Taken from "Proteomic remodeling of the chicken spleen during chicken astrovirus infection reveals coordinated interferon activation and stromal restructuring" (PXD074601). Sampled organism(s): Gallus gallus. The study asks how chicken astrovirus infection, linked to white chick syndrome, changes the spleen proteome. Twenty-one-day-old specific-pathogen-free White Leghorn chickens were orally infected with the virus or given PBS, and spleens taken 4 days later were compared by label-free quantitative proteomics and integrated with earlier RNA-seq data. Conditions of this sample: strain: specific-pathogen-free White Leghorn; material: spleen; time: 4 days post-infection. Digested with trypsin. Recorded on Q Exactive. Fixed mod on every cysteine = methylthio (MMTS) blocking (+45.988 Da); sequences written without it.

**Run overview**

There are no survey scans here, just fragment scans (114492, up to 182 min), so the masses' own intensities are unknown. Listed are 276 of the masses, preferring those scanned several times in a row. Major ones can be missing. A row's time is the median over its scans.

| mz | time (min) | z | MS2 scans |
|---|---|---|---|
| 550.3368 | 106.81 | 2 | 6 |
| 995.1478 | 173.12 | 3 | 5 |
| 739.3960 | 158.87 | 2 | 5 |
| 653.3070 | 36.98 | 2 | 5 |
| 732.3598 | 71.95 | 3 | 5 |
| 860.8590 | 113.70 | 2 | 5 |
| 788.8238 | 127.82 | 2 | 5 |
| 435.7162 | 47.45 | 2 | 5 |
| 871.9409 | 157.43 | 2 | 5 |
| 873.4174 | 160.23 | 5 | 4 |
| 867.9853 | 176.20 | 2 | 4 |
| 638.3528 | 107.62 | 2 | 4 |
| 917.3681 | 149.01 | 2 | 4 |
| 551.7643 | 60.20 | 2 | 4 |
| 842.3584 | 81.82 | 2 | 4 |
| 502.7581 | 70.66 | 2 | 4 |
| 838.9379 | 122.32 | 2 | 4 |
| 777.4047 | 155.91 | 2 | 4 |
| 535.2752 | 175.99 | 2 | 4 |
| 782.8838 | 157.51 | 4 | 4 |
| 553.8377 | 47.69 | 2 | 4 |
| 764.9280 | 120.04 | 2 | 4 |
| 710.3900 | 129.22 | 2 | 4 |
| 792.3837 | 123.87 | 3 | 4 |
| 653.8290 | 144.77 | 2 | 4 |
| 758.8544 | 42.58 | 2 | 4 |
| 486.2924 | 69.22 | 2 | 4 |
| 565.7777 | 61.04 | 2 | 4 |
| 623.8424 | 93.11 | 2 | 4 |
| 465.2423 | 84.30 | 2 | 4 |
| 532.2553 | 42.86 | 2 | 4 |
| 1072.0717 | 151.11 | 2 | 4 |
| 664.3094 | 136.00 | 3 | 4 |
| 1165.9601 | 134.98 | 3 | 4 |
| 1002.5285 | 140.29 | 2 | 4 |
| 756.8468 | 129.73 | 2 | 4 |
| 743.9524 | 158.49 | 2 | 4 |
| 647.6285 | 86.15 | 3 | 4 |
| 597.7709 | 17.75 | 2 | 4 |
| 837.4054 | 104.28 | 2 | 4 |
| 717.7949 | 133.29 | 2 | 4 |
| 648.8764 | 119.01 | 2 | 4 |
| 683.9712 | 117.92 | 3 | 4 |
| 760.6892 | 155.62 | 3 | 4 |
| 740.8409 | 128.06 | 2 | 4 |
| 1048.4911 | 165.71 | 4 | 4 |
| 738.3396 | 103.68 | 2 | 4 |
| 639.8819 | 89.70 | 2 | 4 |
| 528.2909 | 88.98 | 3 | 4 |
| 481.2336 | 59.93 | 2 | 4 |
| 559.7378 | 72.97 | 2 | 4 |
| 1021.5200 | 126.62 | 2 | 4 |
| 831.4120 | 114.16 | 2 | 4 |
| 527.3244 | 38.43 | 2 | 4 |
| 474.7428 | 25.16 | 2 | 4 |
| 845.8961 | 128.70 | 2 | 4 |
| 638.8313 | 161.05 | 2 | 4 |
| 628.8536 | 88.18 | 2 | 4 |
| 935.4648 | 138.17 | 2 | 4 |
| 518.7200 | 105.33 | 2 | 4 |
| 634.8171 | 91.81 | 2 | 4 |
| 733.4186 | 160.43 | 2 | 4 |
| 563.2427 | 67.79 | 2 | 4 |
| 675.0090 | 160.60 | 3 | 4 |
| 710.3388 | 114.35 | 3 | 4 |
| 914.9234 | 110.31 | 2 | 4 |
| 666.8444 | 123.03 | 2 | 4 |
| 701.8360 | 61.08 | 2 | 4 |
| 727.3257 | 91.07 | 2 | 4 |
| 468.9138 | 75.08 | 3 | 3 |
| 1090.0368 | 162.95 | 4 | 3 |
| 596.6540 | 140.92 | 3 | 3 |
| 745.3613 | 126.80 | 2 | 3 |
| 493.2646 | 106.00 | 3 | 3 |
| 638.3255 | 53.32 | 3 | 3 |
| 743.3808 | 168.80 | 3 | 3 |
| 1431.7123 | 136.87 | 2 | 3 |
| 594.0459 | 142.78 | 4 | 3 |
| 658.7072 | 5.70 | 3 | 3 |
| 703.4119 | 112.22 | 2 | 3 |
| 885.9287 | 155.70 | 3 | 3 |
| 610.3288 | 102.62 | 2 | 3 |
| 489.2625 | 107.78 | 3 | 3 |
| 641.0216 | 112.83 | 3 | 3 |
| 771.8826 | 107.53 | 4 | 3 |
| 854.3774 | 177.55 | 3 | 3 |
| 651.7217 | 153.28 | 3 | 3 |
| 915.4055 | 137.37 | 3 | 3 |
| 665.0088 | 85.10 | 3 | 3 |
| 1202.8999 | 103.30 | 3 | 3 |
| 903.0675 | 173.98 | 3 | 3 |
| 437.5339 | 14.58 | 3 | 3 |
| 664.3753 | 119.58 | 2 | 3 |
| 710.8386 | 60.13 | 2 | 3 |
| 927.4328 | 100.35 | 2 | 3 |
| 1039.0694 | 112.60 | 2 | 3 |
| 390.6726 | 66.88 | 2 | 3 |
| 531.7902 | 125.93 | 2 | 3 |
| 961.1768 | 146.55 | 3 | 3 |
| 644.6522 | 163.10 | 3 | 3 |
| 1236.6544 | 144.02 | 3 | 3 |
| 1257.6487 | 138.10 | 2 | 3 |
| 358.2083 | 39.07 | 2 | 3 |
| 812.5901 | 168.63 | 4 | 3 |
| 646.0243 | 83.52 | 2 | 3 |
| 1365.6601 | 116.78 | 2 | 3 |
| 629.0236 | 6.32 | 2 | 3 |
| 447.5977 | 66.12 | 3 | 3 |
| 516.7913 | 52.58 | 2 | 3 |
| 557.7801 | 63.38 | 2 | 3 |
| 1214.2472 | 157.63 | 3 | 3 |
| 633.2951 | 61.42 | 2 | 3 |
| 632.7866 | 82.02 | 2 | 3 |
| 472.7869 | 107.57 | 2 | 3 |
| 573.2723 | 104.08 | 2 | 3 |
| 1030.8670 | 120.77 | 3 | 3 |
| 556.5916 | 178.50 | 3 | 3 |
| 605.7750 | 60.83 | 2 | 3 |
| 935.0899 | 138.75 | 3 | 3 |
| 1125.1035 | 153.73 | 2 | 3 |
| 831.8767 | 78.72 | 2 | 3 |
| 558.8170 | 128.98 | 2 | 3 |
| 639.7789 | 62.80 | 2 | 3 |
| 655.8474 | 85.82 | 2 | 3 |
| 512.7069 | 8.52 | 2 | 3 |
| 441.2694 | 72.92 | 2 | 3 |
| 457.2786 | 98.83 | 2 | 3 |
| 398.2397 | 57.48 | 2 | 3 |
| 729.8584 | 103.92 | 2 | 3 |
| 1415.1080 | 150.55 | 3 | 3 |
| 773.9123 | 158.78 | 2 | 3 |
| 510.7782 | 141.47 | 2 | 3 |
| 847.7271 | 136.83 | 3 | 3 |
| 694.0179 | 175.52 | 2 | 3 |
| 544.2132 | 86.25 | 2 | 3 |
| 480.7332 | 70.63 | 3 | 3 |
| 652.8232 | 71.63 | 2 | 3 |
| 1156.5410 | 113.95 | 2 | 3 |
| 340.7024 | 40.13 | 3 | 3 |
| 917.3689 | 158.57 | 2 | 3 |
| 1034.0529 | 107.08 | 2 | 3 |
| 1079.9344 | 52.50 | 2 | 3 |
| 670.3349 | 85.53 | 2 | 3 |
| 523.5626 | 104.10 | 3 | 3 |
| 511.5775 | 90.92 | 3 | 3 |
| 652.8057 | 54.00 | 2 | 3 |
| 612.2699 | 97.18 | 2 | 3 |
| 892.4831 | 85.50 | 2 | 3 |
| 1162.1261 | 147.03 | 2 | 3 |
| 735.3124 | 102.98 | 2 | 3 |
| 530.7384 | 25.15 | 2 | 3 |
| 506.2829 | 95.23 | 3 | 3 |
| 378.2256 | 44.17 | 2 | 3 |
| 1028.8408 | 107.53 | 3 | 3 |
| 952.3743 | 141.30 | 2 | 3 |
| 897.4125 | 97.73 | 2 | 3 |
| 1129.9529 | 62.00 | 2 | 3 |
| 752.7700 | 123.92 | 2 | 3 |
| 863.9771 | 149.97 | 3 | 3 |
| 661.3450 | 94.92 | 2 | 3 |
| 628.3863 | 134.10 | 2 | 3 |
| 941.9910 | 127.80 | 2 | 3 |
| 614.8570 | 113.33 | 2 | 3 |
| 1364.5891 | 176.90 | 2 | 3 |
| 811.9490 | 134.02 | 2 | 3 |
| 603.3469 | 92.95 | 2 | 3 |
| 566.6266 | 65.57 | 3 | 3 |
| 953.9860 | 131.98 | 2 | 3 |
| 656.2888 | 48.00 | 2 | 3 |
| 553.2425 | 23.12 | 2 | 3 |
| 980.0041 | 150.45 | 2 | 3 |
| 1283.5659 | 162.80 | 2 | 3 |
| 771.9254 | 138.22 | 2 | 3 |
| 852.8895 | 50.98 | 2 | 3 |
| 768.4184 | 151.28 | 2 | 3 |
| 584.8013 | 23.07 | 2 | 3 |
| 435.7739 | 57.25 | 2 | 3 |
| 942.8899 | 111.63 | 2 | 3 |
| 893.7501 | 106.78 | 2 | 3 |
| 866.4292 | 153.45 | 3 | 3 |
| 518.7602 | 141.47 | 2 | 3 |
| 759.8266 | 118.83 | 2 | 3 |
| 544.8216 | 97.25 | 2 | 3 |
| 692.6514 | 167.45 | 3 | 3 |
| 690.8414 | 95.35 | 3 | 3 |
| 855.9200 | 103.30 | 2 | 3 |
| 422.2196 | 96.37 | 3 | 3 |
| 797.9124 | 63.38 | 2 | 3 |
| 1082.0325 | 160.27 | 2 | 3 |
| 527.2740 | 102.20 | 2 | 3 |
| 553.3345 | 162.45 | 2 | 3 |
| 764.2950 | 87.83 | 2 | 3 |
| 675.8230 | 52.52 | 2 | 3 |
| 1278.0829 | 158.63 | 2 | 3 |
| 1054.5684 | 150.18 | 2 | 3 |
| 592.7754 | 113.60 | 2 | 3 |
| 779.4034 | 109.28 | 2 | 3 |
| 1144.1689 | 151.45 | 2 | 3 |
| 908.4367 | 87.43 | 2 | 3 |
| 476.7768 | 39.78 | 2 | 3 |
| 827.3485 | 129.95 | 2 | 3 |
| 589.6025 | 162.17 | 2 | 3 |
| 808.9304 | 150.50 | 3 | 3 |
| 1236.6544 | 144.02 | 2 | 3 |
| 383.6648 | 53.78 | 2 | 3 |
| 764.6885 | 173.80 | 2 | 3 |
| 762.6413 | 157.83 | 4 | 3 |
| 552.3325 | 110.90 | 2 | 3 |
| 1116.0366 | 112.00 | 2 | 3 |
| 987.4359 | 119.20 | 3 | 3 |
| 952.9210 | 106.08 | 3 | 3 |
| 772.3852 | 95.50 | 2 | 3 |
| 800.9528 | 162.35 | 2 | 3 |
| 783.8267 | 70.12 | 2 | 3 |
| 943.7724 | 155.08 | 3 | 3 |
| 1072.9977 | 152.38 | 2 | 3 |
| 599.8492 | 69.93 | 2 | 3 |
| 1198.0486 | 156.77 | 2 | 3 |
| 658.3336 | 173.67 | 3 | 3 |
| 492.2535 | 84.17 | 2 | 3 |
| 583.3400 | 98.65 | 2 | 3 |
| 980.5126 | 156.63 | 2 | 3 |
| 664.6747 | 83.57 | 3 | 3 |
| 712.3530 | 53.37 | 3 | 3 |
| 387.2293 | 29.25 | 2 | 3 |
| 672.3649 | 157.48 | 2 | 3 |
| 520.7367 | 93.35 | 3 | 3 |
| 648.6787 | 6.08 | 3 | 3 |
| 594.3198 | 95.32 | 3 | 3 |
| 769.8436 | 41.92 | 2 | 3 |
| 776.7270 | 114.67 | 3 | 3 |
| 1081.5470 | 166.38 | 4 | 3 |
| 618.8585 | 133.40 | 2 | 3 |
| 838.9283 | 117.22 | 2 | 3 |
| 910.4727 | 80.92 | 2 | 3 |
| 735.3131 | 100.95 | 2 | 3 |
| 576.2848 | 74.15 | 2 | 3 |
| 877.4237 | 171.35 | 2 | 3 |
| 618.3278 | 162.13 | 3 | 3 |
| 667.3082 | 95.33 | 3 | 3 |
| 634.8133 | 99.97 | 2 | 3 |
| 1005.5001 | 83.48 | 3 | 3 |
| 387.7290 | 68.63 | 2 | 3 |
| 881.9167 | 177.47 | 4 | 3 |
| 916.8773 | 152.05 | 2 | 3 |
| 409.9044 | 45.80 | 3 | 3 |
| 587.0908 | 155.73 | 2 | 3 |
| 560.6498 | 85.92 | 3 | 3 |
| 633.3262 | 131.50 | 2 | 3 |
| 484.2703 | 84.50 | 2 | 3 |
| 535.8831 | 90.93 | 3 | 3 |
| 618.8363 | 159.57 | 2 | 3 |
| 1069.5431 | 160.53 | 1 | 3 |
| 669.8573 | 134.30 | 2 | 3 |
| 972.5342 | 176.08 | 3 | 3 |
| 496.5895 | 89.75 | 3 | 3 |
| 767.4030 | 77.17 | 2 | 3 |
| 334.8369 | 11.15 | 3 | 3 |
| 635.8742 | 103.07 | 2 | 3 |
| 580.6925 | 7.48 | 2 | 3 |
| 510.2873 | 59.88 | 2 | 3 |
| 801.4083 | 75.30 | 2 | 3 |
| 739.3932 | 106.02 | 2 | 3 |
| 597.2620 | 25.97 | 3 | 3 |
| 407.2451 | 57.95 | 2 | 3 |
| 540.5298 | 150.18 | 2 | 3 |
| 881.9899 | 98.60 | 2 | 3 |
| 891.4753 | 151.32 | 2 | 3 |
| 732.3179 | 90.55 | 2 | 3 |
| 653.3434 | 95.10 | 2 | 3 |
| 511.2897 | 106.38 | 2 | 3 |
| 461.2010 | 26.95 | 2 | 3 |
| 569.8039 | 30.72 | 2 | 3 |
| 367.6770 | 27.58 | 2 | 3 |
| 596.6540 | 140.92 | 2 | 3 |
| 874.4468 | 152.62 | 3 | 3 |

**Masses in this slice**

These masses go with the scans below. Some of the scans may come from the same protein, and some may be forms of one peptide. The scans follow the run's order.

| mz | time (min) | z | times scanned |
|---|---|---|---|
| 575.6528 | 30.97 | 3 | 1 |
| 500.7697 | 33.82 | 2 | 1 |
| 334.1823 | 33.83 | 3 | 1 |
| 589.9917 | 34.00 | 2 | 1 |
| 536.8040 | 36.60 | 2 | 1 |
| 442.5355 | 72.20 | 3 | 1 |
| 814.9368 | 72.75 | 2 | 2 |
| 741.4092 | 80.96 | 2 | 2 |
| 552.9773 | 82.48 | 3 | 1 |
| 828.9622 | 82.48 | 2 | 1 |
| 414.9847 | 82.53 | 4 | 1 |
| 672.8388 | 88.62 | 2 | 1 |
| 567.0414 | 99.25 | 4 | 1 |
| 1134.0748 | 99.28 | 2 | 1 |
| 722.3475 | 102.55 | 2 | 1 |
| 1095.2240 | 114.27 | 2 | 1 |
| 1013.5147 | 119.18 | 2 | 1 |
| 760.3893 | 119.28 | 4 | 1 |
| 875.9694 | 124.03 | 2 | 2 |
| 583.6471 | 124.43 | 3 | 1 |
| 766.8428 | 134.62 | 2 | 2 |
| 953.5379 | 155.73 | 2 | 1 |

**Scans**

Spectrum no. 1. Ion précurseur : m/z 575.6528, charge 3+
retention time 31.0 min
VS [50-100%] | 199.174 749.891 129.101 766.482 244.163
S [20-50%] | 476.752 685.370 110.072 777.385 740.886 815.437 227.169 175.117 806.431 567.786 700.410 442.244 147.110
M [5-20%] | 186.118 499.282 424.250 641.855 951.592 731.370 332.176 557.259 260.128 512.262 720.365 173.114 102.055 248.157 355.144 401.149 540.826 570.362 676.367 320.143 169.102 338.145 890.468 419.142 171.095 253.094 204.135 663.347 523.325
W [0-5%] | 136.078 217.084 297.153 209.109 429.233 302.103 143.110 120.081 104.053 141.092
Putative peptide: LLESSDEGKPVKPTPK
How sure: near certain
Assignments:
* 244.163 = y2
* 570.362 = y5
* 766.482 = y7
* 951.592 = y9
* 540.826 = y10^2
* 641.855 = y12^2
* 685.370 = y13^2
* 749.891 = y14^2
* 806.431 = y15^2
* 129.101 = y1-H2O
* 424.250 = y4-H2O
* 676.367 = y13-H2O^2
* 740.886 = y14-H2O^2
* 419.142 = int(ESSD)
* 523.325 = int(PVKPT)
* 102.055 = immonium E

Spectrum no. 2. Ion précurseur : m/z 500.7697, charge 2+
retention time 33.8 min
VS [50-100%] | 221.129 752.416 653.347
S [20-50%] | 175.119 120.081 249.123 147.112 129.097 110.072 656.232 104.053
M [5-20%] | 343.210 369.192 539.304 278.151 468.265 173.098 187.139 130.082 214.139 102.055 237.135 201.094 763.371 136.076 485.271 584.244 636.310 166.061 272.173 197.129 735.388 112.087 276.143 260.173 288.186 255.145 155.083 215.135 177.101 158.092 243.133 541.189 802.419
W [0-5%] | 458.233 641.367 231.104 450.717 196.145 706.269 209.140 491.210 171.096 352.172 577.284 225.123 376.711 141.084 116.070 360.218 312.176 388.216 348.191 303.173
Putative peptide: TFVNAVGHR
How sure: near certain
Assignments:
* 175.119 = y1
* 312.176 = y2
* 468.265 = y4
* 539.304 = y5
* 653.347 = y6
* 752.416 = y7
* 376.711 = y7^2
* 249.123 = b2
* 348.191 = b3
* 158.092 = y1-NH3
* 352.172 = y3-NH3
* 735.388 = y7-NH3
* 221.129 = a2
* 110.072 = immonium H
* 112.087 = immonium R-NH3
* 120.081 = immonium F

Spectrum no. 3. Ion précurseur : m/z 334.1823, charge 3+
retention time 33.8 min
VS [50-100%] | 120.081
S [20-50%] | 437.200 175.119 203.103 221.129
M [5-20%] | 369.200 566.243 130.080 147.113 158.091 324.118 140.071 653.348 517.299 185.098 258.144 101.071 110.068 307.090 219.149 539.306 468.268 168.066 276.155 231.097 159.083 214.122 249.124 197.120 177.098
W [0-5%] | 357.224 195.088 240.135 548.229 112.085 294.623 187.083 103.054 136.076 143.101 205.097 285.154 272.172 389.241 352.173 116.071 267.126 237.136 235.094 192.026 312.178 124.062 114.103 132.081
The same neutral mass as scan 2, at another charge and at about the same time. Recurring here: scan 2's b2, y1, y2, y4, y5 and y6.
Putative peptide: TFVNAVGHR
How sure: near certain
Assignments:
* 175.119 = y1
* 312.178 = y2
* 369.200 = y3
* 468.268 = y4
* 539.306 = y5
* 653.348 = y6
* 249.124 = b2
* 158.091 = y1-NH3
* 352.173 = y3-NH3
* 221.129 = a2
* 195.088 = int(GH)
* 285.154 = int(VNA)
* 120.081 = immonium F

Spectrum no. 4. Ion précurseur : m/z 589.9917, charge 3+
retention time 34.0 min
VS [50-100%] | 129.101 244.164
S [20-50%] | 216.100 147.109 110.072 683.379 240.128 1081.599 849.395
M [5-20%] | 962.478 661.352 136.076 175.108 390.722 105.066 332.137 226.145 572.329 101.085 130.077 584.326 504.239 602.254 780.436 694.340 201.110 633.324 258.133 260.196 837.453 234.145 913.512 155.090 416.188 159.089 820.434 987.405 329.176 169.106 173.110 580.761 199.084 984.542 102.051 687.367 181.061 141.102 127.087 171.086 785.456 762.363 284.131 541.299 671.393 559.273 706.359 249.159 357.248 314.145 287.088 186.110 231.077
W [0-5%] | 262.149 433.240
Putative peptide: KEATEKPAGANVSQLPK
How sure: near certain
Assignments:
* 244.164 = y2
* 357.248 = y3
* 572.329 = y5
* 785.456 = y7
* 913.512 = y9
* 984.542 = y10
* 1081.599 = y11
* 541.299 = y11^2
* 820.434 = y16^2
* 329.176 = b3
* 559.273 = b5
* 687.367 = b6
* 706.359 = b14^2
* 129.101 = y1-H2O
* 661.352 = y13-NH3^2
* 837.453 = b8-H2O
* 633.324 = b13-H2O^2
* 584.326 = precursor-NH3^3
* 314.145 = int(AGAN)
Probably mixed in: SQLSEAESQAK [z=2] - y4 433.240, y7 762.363, y8 849.395, y9 962.478

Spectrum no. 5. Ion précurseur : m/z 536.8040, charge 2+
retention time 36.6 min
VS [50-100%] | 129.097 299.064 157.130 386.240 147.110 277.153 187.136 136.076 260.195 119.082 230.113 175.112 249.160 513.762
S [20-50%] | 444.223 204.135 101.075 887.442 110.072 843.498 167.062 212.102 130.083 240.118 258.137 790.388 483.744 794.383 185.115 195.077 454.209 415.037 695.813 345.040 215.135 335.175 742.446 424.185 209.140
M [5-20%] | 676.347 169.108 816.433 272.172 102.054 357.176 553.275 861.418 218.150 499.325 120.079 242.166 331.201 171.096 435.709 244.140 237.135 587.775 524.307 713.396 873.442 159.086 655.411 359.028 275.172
Putative peptide: TQTSGVLPAAK
How sure: near certain
Assignments:
* 147.110 = y1
* 218.150 = y2
* 386.240 = y4
* 499.325 = y5
* 655.411 = y7
* 742.446 = y8
* 843.498 = y9
* 230.113 = b2
* 212.102 = b2-H2O

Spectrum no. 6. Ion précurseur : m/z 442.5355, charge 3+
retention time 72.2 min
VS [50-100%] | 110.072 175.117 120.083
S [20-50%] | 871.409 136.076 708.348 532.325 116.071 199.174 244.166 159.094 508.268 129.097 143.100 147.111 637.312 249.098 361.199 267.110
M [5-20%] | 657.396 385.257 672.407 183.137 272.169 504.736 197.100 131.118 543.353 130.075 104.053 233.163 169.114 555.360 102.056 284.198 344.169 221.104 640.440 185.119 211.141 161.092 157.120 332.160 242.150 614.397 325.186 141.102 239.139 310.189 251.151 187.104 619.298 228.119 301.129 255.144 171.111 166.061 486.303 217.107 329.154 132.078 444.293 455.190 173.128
Putative peptide: STEHYAEFWR
How sure: near certain
Assignments:
* 175.117 = y1
* 361.199 = y2
* 508.268 = y3
* 637.312 = y4
* 708.348 = y5
* 871.409 = y6
* 504.736 = y7^2
* 455.190 = b4
* 344.169 = y2-NH3
* 619.298 = y4-H2O
* 161.092 = a2
* 249.098 = int(EH-H2O)
* 267.110 = int(EH)
* 301.129 = int(HY)
* 102.056 = immonium E
* 110.072 = immonium H
* 120.083 = immonium F
* 136.076 = immonium Y
* 159.094 = immonium W

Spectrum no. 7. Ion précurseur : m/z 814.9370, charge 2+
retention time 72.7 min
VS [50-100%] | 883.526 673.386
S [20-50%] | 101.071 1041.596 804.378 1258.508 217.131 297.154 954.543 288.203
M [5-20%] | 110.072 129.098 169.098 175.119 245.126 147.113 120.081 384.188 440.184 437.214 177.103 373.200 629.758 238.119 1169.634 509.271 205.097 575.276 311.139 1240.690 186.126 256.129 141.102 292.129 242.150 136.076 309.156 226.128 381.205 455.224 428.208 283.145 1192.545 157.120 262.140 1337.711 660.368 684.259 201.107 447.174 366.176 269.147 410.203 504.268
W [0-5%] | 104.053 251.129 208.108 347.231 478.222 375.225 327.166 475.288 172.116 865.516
Putative peptide: GFSPAQSAPLPTQTVK
How sure: near certain
Assignments:
* 147.113 = y1
* 347.231 = y3
* 475.288 = y4
* 673.386 = y6
* 883.526 = y8
* 1041.596 = y10
* 1240.690 = y12
* 205.097 = b2
* 292.129 = b3
* 865.516 = y8-H2O
* 660.368 = y13-H2O^2
* 177.103 = a2
* 238.119 = int(SPA-H2O)
* 256.129 = int(SPA)
* 297.154 = int(PAQ)
* 309.156 = int(PTQ-H2O)
* 327.166 = int(PTQ)
* 384.188 = int(SPAQ)
* 455.224 = int(PAQSA)
* 101.071 = immonium Q
* 120.081 = immonium F

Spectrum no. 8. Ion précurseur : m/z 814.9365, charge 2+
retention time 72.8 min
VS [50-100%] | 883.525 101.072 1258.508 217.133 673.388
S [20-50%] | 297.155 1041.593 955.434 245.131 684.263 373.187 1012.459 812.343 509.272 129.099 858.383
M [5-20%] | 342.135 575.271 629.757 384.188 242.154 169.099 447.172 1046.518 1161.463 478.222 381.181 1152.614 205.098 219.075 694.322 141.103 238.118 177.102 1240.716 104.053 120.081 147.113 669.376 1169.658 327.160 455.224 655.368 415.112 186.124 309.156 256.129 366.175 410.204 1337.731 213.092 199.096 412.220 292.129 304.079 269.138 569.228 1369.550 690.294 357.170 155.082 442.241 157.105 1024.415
Same precursor as scan 7 and at about the same time. Shared peaks include that scan's b2, b3, y1, y6, y8 and y10.
Putative peptide: GFSPAQSAPLPTQTVK
How sure: very likely
Assignments:
* 147.113 = y1
* 673.388 = y6
* 883.525 = y8
* 1041.593 = y10
* 1169.658 = y11
* 669.376 = y13^2
* 205.098 = b2
* 292.129 = b3
* 177.102 = a2
* 238.118 = int(SPA-H2O)
* 256.129 = int(SPA)
* 297.155 = int(PAQ)
* 384.188 = int(SPAQ)
* 455.224 = int(PAQSA)
* 101.072 = immonium Q
* 120.081 = immonium F

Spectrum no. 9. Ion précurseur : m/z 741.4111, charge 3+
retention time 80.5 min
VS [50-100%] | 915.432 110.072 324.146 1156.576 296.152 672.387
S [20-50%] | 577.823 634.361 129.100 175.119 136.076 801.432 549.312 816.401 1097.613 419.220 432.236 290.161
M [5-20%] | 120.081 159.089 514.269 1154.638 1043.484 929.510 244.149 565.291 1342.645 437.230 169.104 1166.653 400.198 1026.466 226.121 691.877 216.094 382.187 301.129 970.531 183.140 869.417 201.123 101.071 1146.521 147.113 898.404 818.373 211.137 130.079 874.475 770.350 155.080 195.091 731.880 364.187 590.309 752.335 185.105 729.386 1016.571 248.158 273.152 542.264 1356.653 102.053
Putative peptide: AVAVMAQWLALPDHARQLTK via the M+3 peak
How sure: long shot
Runners-up: ASRPALPQQETGKPKSSSPKK - long shot
Assignments (best match):
* 147.113 = y1
* 248.158 = y2
* 874.475 = y15^2
* 970.531 = b9
* 1154.638 = b11
* 101.071 = immonium Q
* 110.072 = immonium H
* 159.089 = immonium W

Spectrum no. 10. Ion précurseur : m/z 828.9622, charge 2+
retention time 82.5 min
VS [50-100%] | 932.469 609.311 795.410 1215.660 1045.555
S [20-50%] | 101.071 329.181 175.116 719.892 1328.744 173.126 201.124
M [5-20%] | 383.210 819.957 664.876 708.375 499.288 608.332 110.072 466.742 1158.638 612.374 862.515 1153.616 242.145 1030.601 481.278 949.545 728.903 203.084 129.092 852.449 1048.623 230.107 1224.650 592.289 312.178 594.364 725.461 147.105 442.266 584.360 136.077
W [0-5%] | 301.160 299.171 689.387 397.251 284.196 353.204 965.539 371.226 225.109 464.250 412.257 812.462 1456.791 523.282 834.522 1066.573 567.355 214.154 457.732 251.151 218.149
Putative peptide: SLQLGLLHSVPEAHR
How sure: near certain
Assignments:
* 175.116 = y1
* 312.178 = y2
* 383.210 = y3
* 609.311 = y5
* 708.375 = y6
* 795.410 = y7
* 932.469 = y8
* 466.742 = y8^2
* 1045.555 = y9
* 523.282 = y9^2
* 1158.638 = y10
* 1215.660 = y11
* 608.332 = y11^2
* 1328.744 = y12
* 664.876 = y12^2
* 1456.791 = y13
* 728.903 = y13^2
* 201.124 = b2
* 329.181 = b3
* 442.266 = b4
* 499.288 = b5
* 612.374 = b6
* 725.461 = b7
* 862.515 = b8
* 949.545 = b9
* 1048.623 = b10
* 592.289 = y5-NH3
* 457.732 = y8-H2O^2
* 719.892 = y13-H2O^2
* 481.278 = b5-H2O
* 594.364 = b6-H2O
* 1030.601 = b10-H2O
* 173.126 = a2
* 834.522 = a8
* 819.957 = precursor-H2O^2
* 251.151 = int(LH)
* 284.196 = int(LGL)
* 299.171 = int(QLG)
* 412.257 = int(LQLG)
* 101.071 = immonium Q
* 110.072 = immonium H

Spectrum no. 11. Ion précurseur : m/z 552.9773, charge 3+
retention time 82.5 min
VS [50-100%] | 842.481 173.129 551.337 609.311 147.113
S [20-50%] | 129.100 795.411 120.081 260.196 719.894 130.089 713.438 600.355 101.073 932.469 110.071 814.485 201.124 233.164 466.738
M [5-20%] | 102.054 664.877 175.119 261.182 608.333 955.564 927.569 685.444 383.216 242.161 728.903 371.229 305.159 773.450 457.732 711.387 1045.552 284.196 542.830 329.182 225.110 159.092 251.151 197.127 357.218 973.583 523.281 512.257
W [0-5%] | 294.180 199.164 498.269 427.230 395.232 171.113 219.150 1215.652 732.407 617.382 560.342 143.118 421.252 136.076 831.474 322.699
The same neutral mass as scan 10, at another charge and at about the same time. Recurring here: that scan's y8, y8^2, y9, y9^2, y11, y11^2, y12^2 and y13^2.
Putative peptide: SLQLGLLHSVPEAHR
How sure: near certain
Assignments:
* 175.119 = y1
* 383.216 = y3
* 512.257 = y4
* 609.311 = y5
* 305.159 = y5^2
* 795.411 = y7
* 932.469 = y8
* 466.738 = y8^2
* 1045.552 = y9
* 523.281 = y9^2
* 1215.652 = y11
* 608.333 = y11^2
* 664.877 = y12^2
* 728.903 = y13^2
* 201.124 = b2
* 329.182 = b3
* 457.732 = y8-H2O^2
* 719.894 = y13-H2O^2
* 173.129 = a2
* 284.196 = int(LGL)
* 102.054 = immonium E
* 110.071 = immonium H

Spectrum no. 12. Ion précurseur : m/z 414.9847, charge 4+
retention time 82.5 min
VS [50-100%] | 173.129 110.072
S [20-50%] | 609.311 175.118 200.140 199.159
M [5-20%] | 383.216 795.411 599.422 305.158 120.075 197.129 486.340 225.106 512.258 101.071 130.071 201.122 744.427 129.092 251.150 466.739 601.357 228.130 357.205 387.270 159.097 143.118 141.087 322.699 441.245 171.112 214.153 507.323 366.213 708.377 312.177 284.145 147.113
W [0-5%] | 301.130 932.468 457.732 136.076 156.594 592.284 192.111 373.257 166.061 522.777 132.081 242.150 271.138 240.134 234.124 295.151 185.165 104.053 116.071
The same neutral mass as scan 10, at another charge and at about the same time. The peaks in common include scan 10's y1, y2, y3, y5, y6, y7, y8 and y8^2.
Putative peptide: SLQLGLLHSVPEAHR
How sure: near certain
Assignments:
* 175.118 = y1
* 312.177 = y2
* 156.594 = y2^2
* 383.216 = y3
* 192.111 = y3^2
* 512.258 = y4
* 609.311 = y5
* 305.158 = y5^2
* 708.377 = y6
* 795.411 = y7
* 932.468 = y8
* 466.739 = y8^2
* 201.122 = b2
* 295.151 = y2-NH3
* 592.284 = y5-NH3
* 457.732 = y8-H2O^2
* 173.129 = a2
* 143.118 = int(LG-CO)
* 171.112 = int(LG)
* 197.129 = int(VP)
* 214.153 = int(LQ-CO)
* 242.150 = int(LQ)
* 251.150 = int(LH)
* 101.071 = immonium Q
* 110.072 = immonium H

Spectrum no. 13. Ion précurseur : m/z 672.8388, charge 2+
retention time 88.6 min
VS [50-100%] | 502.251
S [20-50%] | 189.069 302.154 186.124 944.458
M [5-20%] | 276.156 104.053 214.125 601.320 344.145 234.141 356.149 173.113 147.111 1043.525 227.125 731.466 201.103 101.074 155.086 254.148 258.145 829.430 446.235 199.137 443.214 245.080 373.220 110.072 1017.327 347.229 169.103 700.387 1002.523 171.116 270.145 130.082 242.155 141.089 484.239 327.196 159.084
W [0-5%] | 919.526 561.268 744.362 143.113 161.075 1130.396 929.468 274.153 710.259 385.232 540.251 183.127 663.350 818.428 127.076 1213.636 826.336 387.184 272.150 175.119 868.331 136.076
Putative peptide: MGLVDEVVPEEK
How sure: near certain
Assignments:
* 147.111 = y1
* 276.156 = y2
* 502.251 = y4
* 601.320 = y5
* 700.387 = y6
* 829.430 = y7
* 944.458 = y8
* 1043.525 = y9
* 1213.636 = y11
* 189.069 = b2
* 302.154 = b3
* 744.362 = b7
* 258.145 = y2-H2O
* 387.184 = y3-H2O
* 484.239 = y4-H2O
* 161.075 = a2
* 344.145 = int(VDE)
* 443.214 = int(VDEV)
* 104.053 = immonium M

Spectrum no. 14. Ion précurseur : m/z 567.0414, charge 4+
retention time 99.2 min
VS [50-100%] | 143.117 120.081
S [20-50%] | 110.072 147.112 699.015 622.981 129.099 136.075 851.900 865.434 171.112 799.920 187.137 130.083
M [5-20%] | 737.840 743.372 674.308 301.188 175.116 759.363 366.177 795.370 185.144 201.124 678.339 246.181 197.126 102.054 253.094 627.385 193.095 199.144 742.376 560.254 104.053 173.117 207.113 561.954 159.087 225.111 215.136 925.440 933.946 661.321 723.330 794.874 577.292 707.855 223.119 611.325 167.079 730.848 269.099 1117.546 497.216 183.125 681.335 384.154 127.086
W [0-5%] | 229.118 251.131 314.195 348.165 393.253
Putative peptide: AVLDHMLAHREEDIQNFVK
How sure: near certain
Assignments:
* 147.112 = y1
* 246.181 = y2
* 393.253 = y3
* 197.126 = y3^2
* 707.855 = y11^2
* 743.372 = y12^2
* 799.920 = y13^2
* 865.434 = y14^2
* 577.292 = y14^3
* 622.981 = y15^3
* 661.321 = y16^3
* 699.015 = y17^3
* 171.112 = b2
* 759.363 = b13^2
* 143.117 = a2
* 201.124 = int(LD-CO)
* 229.118 = int(LD)
* 253.094 = int(DH)
* 366.177 = int(LDH)
* 497.216 = int(LDHM)
* 102.054 = immonium E
* 104.053 = immonium M
* 110.072 = immonium H
* 120.081 = immonium F

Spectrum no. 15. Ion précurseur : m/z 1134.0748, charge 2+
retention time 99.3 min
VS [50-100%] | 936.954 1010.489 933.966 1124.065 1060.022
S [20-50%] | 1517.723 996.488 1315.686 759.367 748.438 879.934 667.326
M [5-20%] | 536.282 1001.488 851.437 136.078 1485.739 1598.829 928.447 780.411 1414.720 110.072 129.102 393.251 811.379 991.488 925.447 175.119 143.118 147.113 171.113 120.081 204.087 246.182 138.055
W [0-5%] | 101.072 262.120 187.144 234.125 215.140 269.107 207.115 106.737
Putative peptide: AVLDHMLAHREEDIQNFVK via the M+2 peak
How sure: near certain
Assignments:
* 147.113 = y1
* 246.182 = y2
* 393.251 = y3
* 748.438 = y6
* 1414.720 = y11
* 1485.739 = y12
* 1598.829 = y13
* 933.966 = y15^2
* 991.488 = y16^2
* 171.113 = b2
* 536.282 = b5
* 667.326 = b6
* 780.411 = b7
* 851.437 = b8
* 1517.723 = b13
* 759.367 = b13^2
* 879.934 = b15^2
* 936.954 = b16^2
* 1010.489 = b17^2
* 1060.022 = b18^2
* 129.102 = y1-H2O
* 925.447 = y15-NH3^2
* 928.447 = b16-NH3^2
* 1001.488 = b17-H2O^2
* 143.118 = a2
* 1124.065 = precursor-H2O^2
* 234.125 = int(NF-CO)
* 262.120 = int(NF)
* 269.107 = int(HM)
* 101.072 = immonium Q
* 110.072 = immonium H
* 120.081 = immonium F

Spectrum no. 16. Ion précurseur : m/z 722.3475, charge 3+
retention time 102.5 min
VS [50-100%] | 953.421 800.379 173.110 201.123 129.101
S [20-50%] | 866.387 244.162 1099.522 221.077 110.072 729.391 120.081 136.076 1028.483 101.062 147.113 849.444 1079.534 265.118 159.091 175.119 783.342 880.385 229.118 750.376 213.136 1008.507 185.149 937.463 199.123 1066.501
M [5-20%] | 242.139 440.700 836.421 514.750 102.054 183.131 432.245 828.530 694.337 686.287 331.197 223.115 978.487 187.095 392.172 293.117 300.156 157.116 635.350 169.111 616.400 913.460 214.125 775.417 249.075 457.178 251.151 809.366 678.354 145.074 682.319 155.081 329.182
Putative peptide: KPTDESAAIDALSGDFDTSPK
How sure: near certain
Assignments:
* 147.113 = y1
* 244.162 = y2
* 331.197 = y3
* 432.245 = y4
* 694.337 = y6
* 809.366 = y7
* 866.387 = y8
* 953.421 = y9
* 1066.501 = y10
* 800.379 = b8
* 913.460 = b9
* 1028.483 = b10
* 514.750 = b10^2
* 1099.522 = b11
* 129.101 = y1-H2O
* 783.342 = b8-NH3
* 300.156 = int(AID)
* 329.182 = int(ALSG)
* 102.054 = immonium E
* 120.081 = immonium F

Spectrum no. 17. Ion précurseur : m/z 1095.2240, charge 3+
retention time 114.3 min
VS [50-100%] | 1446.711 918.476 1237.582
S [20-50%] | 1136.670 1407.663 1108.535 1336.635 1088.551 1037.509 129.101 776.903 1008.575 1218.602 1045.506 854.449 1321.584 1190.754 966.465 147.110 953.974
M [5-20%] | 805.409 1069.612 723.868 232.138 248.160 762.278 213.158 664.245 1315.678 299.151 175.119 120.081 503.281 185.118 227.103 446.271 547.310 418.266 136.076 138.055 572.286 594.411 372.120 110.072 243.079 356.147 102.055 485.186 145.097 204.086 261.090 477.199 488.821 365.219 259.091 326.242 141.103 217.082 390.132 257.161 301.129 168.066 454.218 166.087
Putative peptide: DKDGRPLLIKPEEESQPMSENDLLEGLTK via the M+2 peak
How sure: very likely
Assignments:
* 147.110 = y1
* 248.160 = y2
* 418.266 = y4
* 547.310 = y5
* 1218.602 = y11
* 1446.711 = y13
* 723.868 = y13^2
* 572.286 = b5
* 1008.575 = b9
* 1136.670 = b10
* 854.449 = b15^2
* 918.476 = b16^2
* 129.101 = y1-H2O
* 227.103 = b2-NH3
* 1088.551 = precursor-H2O^3
* 356.147 = int(PEE)
* 485.186 = int(PEEE)
* 102.055 = immonium E

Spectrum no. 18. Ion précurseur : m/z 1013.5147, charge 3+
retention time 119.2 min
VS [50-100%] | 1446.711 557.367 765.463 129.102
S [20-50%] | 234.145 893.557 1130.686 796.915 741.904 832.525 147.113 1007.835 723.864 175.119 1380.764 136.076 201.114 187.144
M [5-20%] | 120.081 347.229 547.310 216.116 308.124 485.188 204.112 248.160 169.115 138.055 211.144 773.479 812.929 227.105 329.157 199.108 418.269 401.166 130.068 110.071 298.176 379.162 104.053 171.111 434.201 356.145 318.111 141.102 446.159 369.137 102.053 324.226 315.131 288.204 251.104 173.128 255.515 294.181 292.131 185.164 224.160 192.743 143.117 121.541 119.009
Putative peptide: DGRPLLIKPEEESQPMSENDLLEGLTK
How sure: very likely
Assignments:
* 147.113 = y1
* 248.160 = y2
* 418.269 = y4
* 547.310 = y5
* 773.479 = y7
* 1446.711 = y13
* 723.864 = y13^2
* 329.157 = b3
* 765.463 = b7
* 893.557 = b8
* 796.915 = b14^2
* 129.102 = y1-H2O
* 1007.835 = precursor-NH3^3
* 356.145 = int(PEE)
* 485.188 = int(PEEE)
* 104.053 = immonium M

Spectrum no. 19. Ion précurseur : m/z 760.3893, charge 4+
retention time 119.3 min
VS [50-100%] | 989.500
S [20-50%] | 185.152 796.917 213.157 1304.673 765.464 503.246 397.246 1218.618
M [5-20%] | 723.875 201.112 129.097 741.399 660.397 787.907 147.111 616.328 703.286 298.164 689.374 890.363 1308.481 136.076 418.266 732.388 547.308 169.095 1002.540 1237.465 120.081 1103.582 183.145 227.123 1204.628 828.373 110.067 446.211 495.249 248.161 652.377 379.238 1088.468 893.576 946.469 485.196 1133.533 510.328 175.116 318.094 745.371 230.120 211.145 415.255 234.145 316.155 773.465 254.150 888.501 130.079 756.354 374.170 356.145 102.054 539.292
Same neutral mass as scan 18, in a different charge state and at about the same time. The peaks in common include that scan's b7, b14^2, y1, y2, y4, y5 and y7.
Putative peptide: DGRPLLIKPEEESQPMSENDLLEGLTK
How sure: near certain
Assignments:
* 147.111 = y1
* 248.161 = y2
* 418.266 = y4
* 547.308 = y5
* 660.397 = y6
* 773.465 = y7
* 888.501 = y8
* 1002.540 = y9
* 1218.618 = y11
* 539.292 = b5
* 652.377 = b6
* 765.464 = b7
* 689.374 = b12^2
* 796.917 = b14^2
* 1133.533 = b20^2
* 616.328 = b11-NH3^2
* 723.875 = b13-H2O^2
* 787.907 = b14-H2O^2
* 356.145 = int(PEE)
* 102.054 = immonium E
Probably mixed in: IVTTLPFEIGPDSK [z=2] - b2 213.157, y2 234.145, b4 415.255, y5 503.246, y7 745.371, y12 1304.673

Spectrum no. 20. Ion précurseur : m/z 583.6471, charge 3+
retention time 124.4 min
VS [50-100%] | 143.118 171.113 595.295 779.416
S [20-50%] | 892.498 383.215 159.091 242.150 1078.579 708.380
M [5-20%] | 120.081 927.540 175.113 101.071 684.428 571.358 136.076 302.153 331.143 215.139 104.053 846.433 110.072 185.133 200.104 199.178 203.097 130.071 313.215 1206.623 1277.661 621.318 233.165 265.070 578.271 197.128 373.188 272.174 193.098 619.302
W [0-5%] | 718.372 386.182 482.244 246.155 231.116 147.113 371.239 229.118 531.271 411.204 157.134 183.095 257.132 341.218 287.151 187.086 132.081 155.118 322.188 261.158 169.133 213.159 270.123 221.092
Putative peptide: AVAVMAQWLALPDHAR
How sure: near certain
Assignments:
* 246.155 = y2
* 383.215 = y3
* 595.295 = y5
* 708.380 = y6
* 779.416 = y7
* 892.498 = y8
* 1078.579 = y9
* 171.113 = b2
* 242.150 = b3
* 341.218 = b4
* 578.271 = y5-NH3
* 143.118 = a2
* 200.104 = int(AQ)
* 231.116 = int(VM)
* 302.153 = int(AVM)
* 331.143 = int(MAQ)
* 373.188 = int(AVMA)
* 386.182 = int(AQW)
* 101.071 = immonium Q
* 104.053 = immonium M
* 110.072 = immonium H
* 159.091 = immonium W

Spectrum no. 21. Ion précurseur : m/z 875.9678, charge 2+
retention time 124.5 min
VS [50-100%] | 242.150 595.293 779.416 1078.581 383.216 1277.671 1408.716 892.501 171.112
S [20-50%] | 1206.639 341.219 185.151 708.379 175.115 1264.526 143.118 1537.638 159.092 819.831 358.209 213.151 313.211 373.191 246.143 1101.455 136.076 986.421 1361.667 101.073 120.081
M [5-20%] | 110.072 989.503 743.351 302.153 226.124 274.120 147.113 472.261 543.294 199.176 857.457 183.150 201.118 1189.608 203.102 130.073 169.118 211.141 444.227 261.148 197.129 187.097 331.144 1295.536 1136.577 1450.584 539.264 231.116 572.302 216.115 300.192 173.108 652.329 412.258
Putative peptide: AVAVMAQWLALPDHAR via the M+2 peak
How sure: near certain
Assignments:
* 383.216 = y3
* 595.293 = y5
* 708.379 = y6
* 779.416 = y7
* 892.501 = y8
* 1078.581 = y9
* 1206.639 = y10
* 1277.671 = y11
* 1408.716 = y12
* 171.112 = b2
* 242.150 = b3
* 341.219 = b4
* 472.261 = b5
* 543.294 = b6
* 1189.608 = y10-NH3
* 143.118 = a2
* 231.116 = int(VM)
* 302.153 = int(AVM)
* 331.144 = int(MAQ)
* 373.191 = int(AVMA)
* 110.072 = immonium H
* 159.092 = immonium W

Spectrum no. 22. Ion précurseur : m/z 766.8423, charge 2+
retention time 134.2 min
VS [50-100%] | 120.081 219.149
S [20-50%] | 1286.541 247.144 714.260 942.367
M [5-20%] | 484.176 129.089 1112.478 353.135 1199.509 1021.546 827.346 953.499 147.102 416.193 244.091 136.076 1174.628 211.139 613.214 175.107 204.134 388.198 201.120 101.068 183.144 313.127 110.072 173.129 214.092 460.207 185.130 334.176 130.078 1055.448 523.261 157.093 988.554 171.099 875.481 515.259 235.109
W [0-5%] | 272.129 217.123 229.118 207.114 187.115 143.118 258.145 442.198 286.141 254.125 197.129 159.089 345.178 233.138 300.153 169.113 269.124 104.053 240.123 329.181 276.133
Putative peptide: VFSSGLDITEMCGK
How sure: near certain
Assignments:
* 204.134 = y2
* 353.135 = y3
* 484.176 = y4
* 613.214 = y5
* 714.260 = y6
* 827.346 = y7
* 942.367 = y8
* 1055.448 = y9
* 1112.478 = y10
* 1199.509 = y11
* 1286.541 = y12
* 247.144 = b2
* 334.176 = b3
* 219.149 = a2
* 207.114 = int(FS-CO)
* 229.118 = int(LD)
* 235.109 = int(FS)
* 258.145 = int(SGL)
* 286.141 = int(GLD)
* 345.178 = int(SSGL)
* 104.053 = immonium M
* 120.081 = immonium F

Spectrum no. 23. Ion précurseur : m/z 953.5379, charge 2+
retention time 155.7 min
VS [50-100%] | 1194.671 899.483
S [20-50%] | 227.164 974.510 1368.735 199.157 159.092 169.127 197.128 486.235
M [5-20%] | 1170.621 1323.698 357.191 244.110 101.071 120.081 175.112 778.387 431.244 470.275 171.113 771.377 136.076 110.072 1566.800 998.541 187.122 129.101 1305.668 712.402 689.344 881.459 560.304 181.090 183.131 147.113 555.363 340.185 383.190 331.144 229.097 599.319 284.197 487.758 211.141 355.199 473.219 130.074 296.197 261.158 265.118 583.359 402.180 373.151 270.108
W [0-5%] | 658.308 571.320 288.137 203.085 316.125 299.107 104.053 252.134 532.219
Putative peptide: LLLGWEPVVPLEEGLNK
How sure: near certain
Assignments:
* 147.113 = y1
* 261.158 = y2
* 560.304 = y5
* 689.344 = y6
* 899.483 = y8
* 998.541 = y9
* 1194.671 = y11
* 1323.698 = y12
* 1566.800 = y14
* 583.359 = b5
* 712.402 = b6
* 129.101 = y1-H2O
* 555.363 = a5
* 284.197 = int(LLG)
* 296.197 = int(PVV)
* 340.185 = int(PLE)
* 357.191 = int(LGW)
* 373.151 = int(GWE)
* 470.275 = int(LLGW)
* 486.235 = int(LGWE)
* 159.092 = immonium W

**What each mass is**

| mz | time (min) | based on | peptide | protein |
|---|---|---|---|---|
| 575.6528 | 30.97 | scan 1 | LLESSDEGKPVKPTPK | CAST |
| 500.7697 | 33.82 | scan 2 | TFVNAVGHR | ECI1 |
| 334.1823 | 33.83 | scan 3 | TFVNAVGHR | ECI1 |
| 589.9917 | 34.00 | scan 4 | KEATEKPAGANVSQLPK | CAST |
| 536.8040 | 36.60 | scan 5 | TQTSGVLPAAK | CAST |
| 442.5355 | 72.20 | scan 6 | STEHYAEFWR | ECI1 |
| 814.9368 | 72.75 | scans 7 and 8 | GFSPAQSAPLPTQTVK | CAST |
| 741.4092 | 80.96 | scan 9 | AVAVMAQWLALPDHARQLTK via the M+3 peak (only a guess) | ECI1, if the peptide is right |
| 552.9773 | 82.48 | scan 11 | SLQLGLLHSVPEAHR | ECI1 |
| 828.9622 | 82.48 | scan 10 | SLQLGLLHSVPEAHR | ECI1 |
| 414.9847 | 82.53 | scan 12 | SLQLGLLHSVPEAHR | ECI1 |
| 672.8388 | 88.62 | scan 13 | MGLVDEVVPEEK | ECI1 |
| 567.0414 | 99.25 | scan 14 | AVLDHMLAHREEDIQNFVK | ECI1 |
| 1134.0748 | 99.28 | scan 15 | AVLDHMLAHREEDIQNFVK via the M+2 peak | ECI1 |
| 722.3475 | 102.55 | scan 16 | KPTDESAAIDALSGDFDTSPK | CAST |
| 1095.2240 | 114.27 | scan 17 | DKDGRPLLIKPEEESQPMSENDLLEGLTK via the M+2 peak | CAST |
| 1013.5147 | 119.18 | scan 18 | DGRPLLIKPEEESQPMSENDLLEGLTK | CAST |
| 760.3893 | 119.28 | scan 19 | DGRPLLIKPEEESQPMSENDLLEGLTK | CAST |
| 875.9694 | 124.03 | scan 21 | AVAVMAQWLALPDHAR via the M+2 peak | ECI1 |
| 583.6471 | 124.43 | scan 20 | AVAVMAQWLALPDHAR | ECI1 |
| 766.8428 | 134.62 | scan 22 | VFSSGLDITEMCGK | ECI1 |
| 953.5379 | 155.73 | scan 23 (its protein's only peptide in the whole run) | LLLGWEPVVPLEEGLNK | UXS1 (rests on one peptide) |

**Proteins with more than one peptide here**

- Scans 1, 4, 5, 7, 8, 16, 17, 18 and 19: 7 peptides of Calpastatin (CAST, A0A8V0YDK0). These scans cover residues 29-56, 535-579, 672-687 and 697-717 of its 771 residues.
- Scans 2, 3, 6, 10, 11, 12, 13, 14, 15, 20, 21 and 22: 7 peptides of Enoyl-CoA delta isomerase 1, mitochondrial (ECI1, A0A8V0YYX3). These scans cover residues 139-162, 228-236, 241-267, 272-287 and 297-315 of its 338 residues. Scan 9 may belong here too.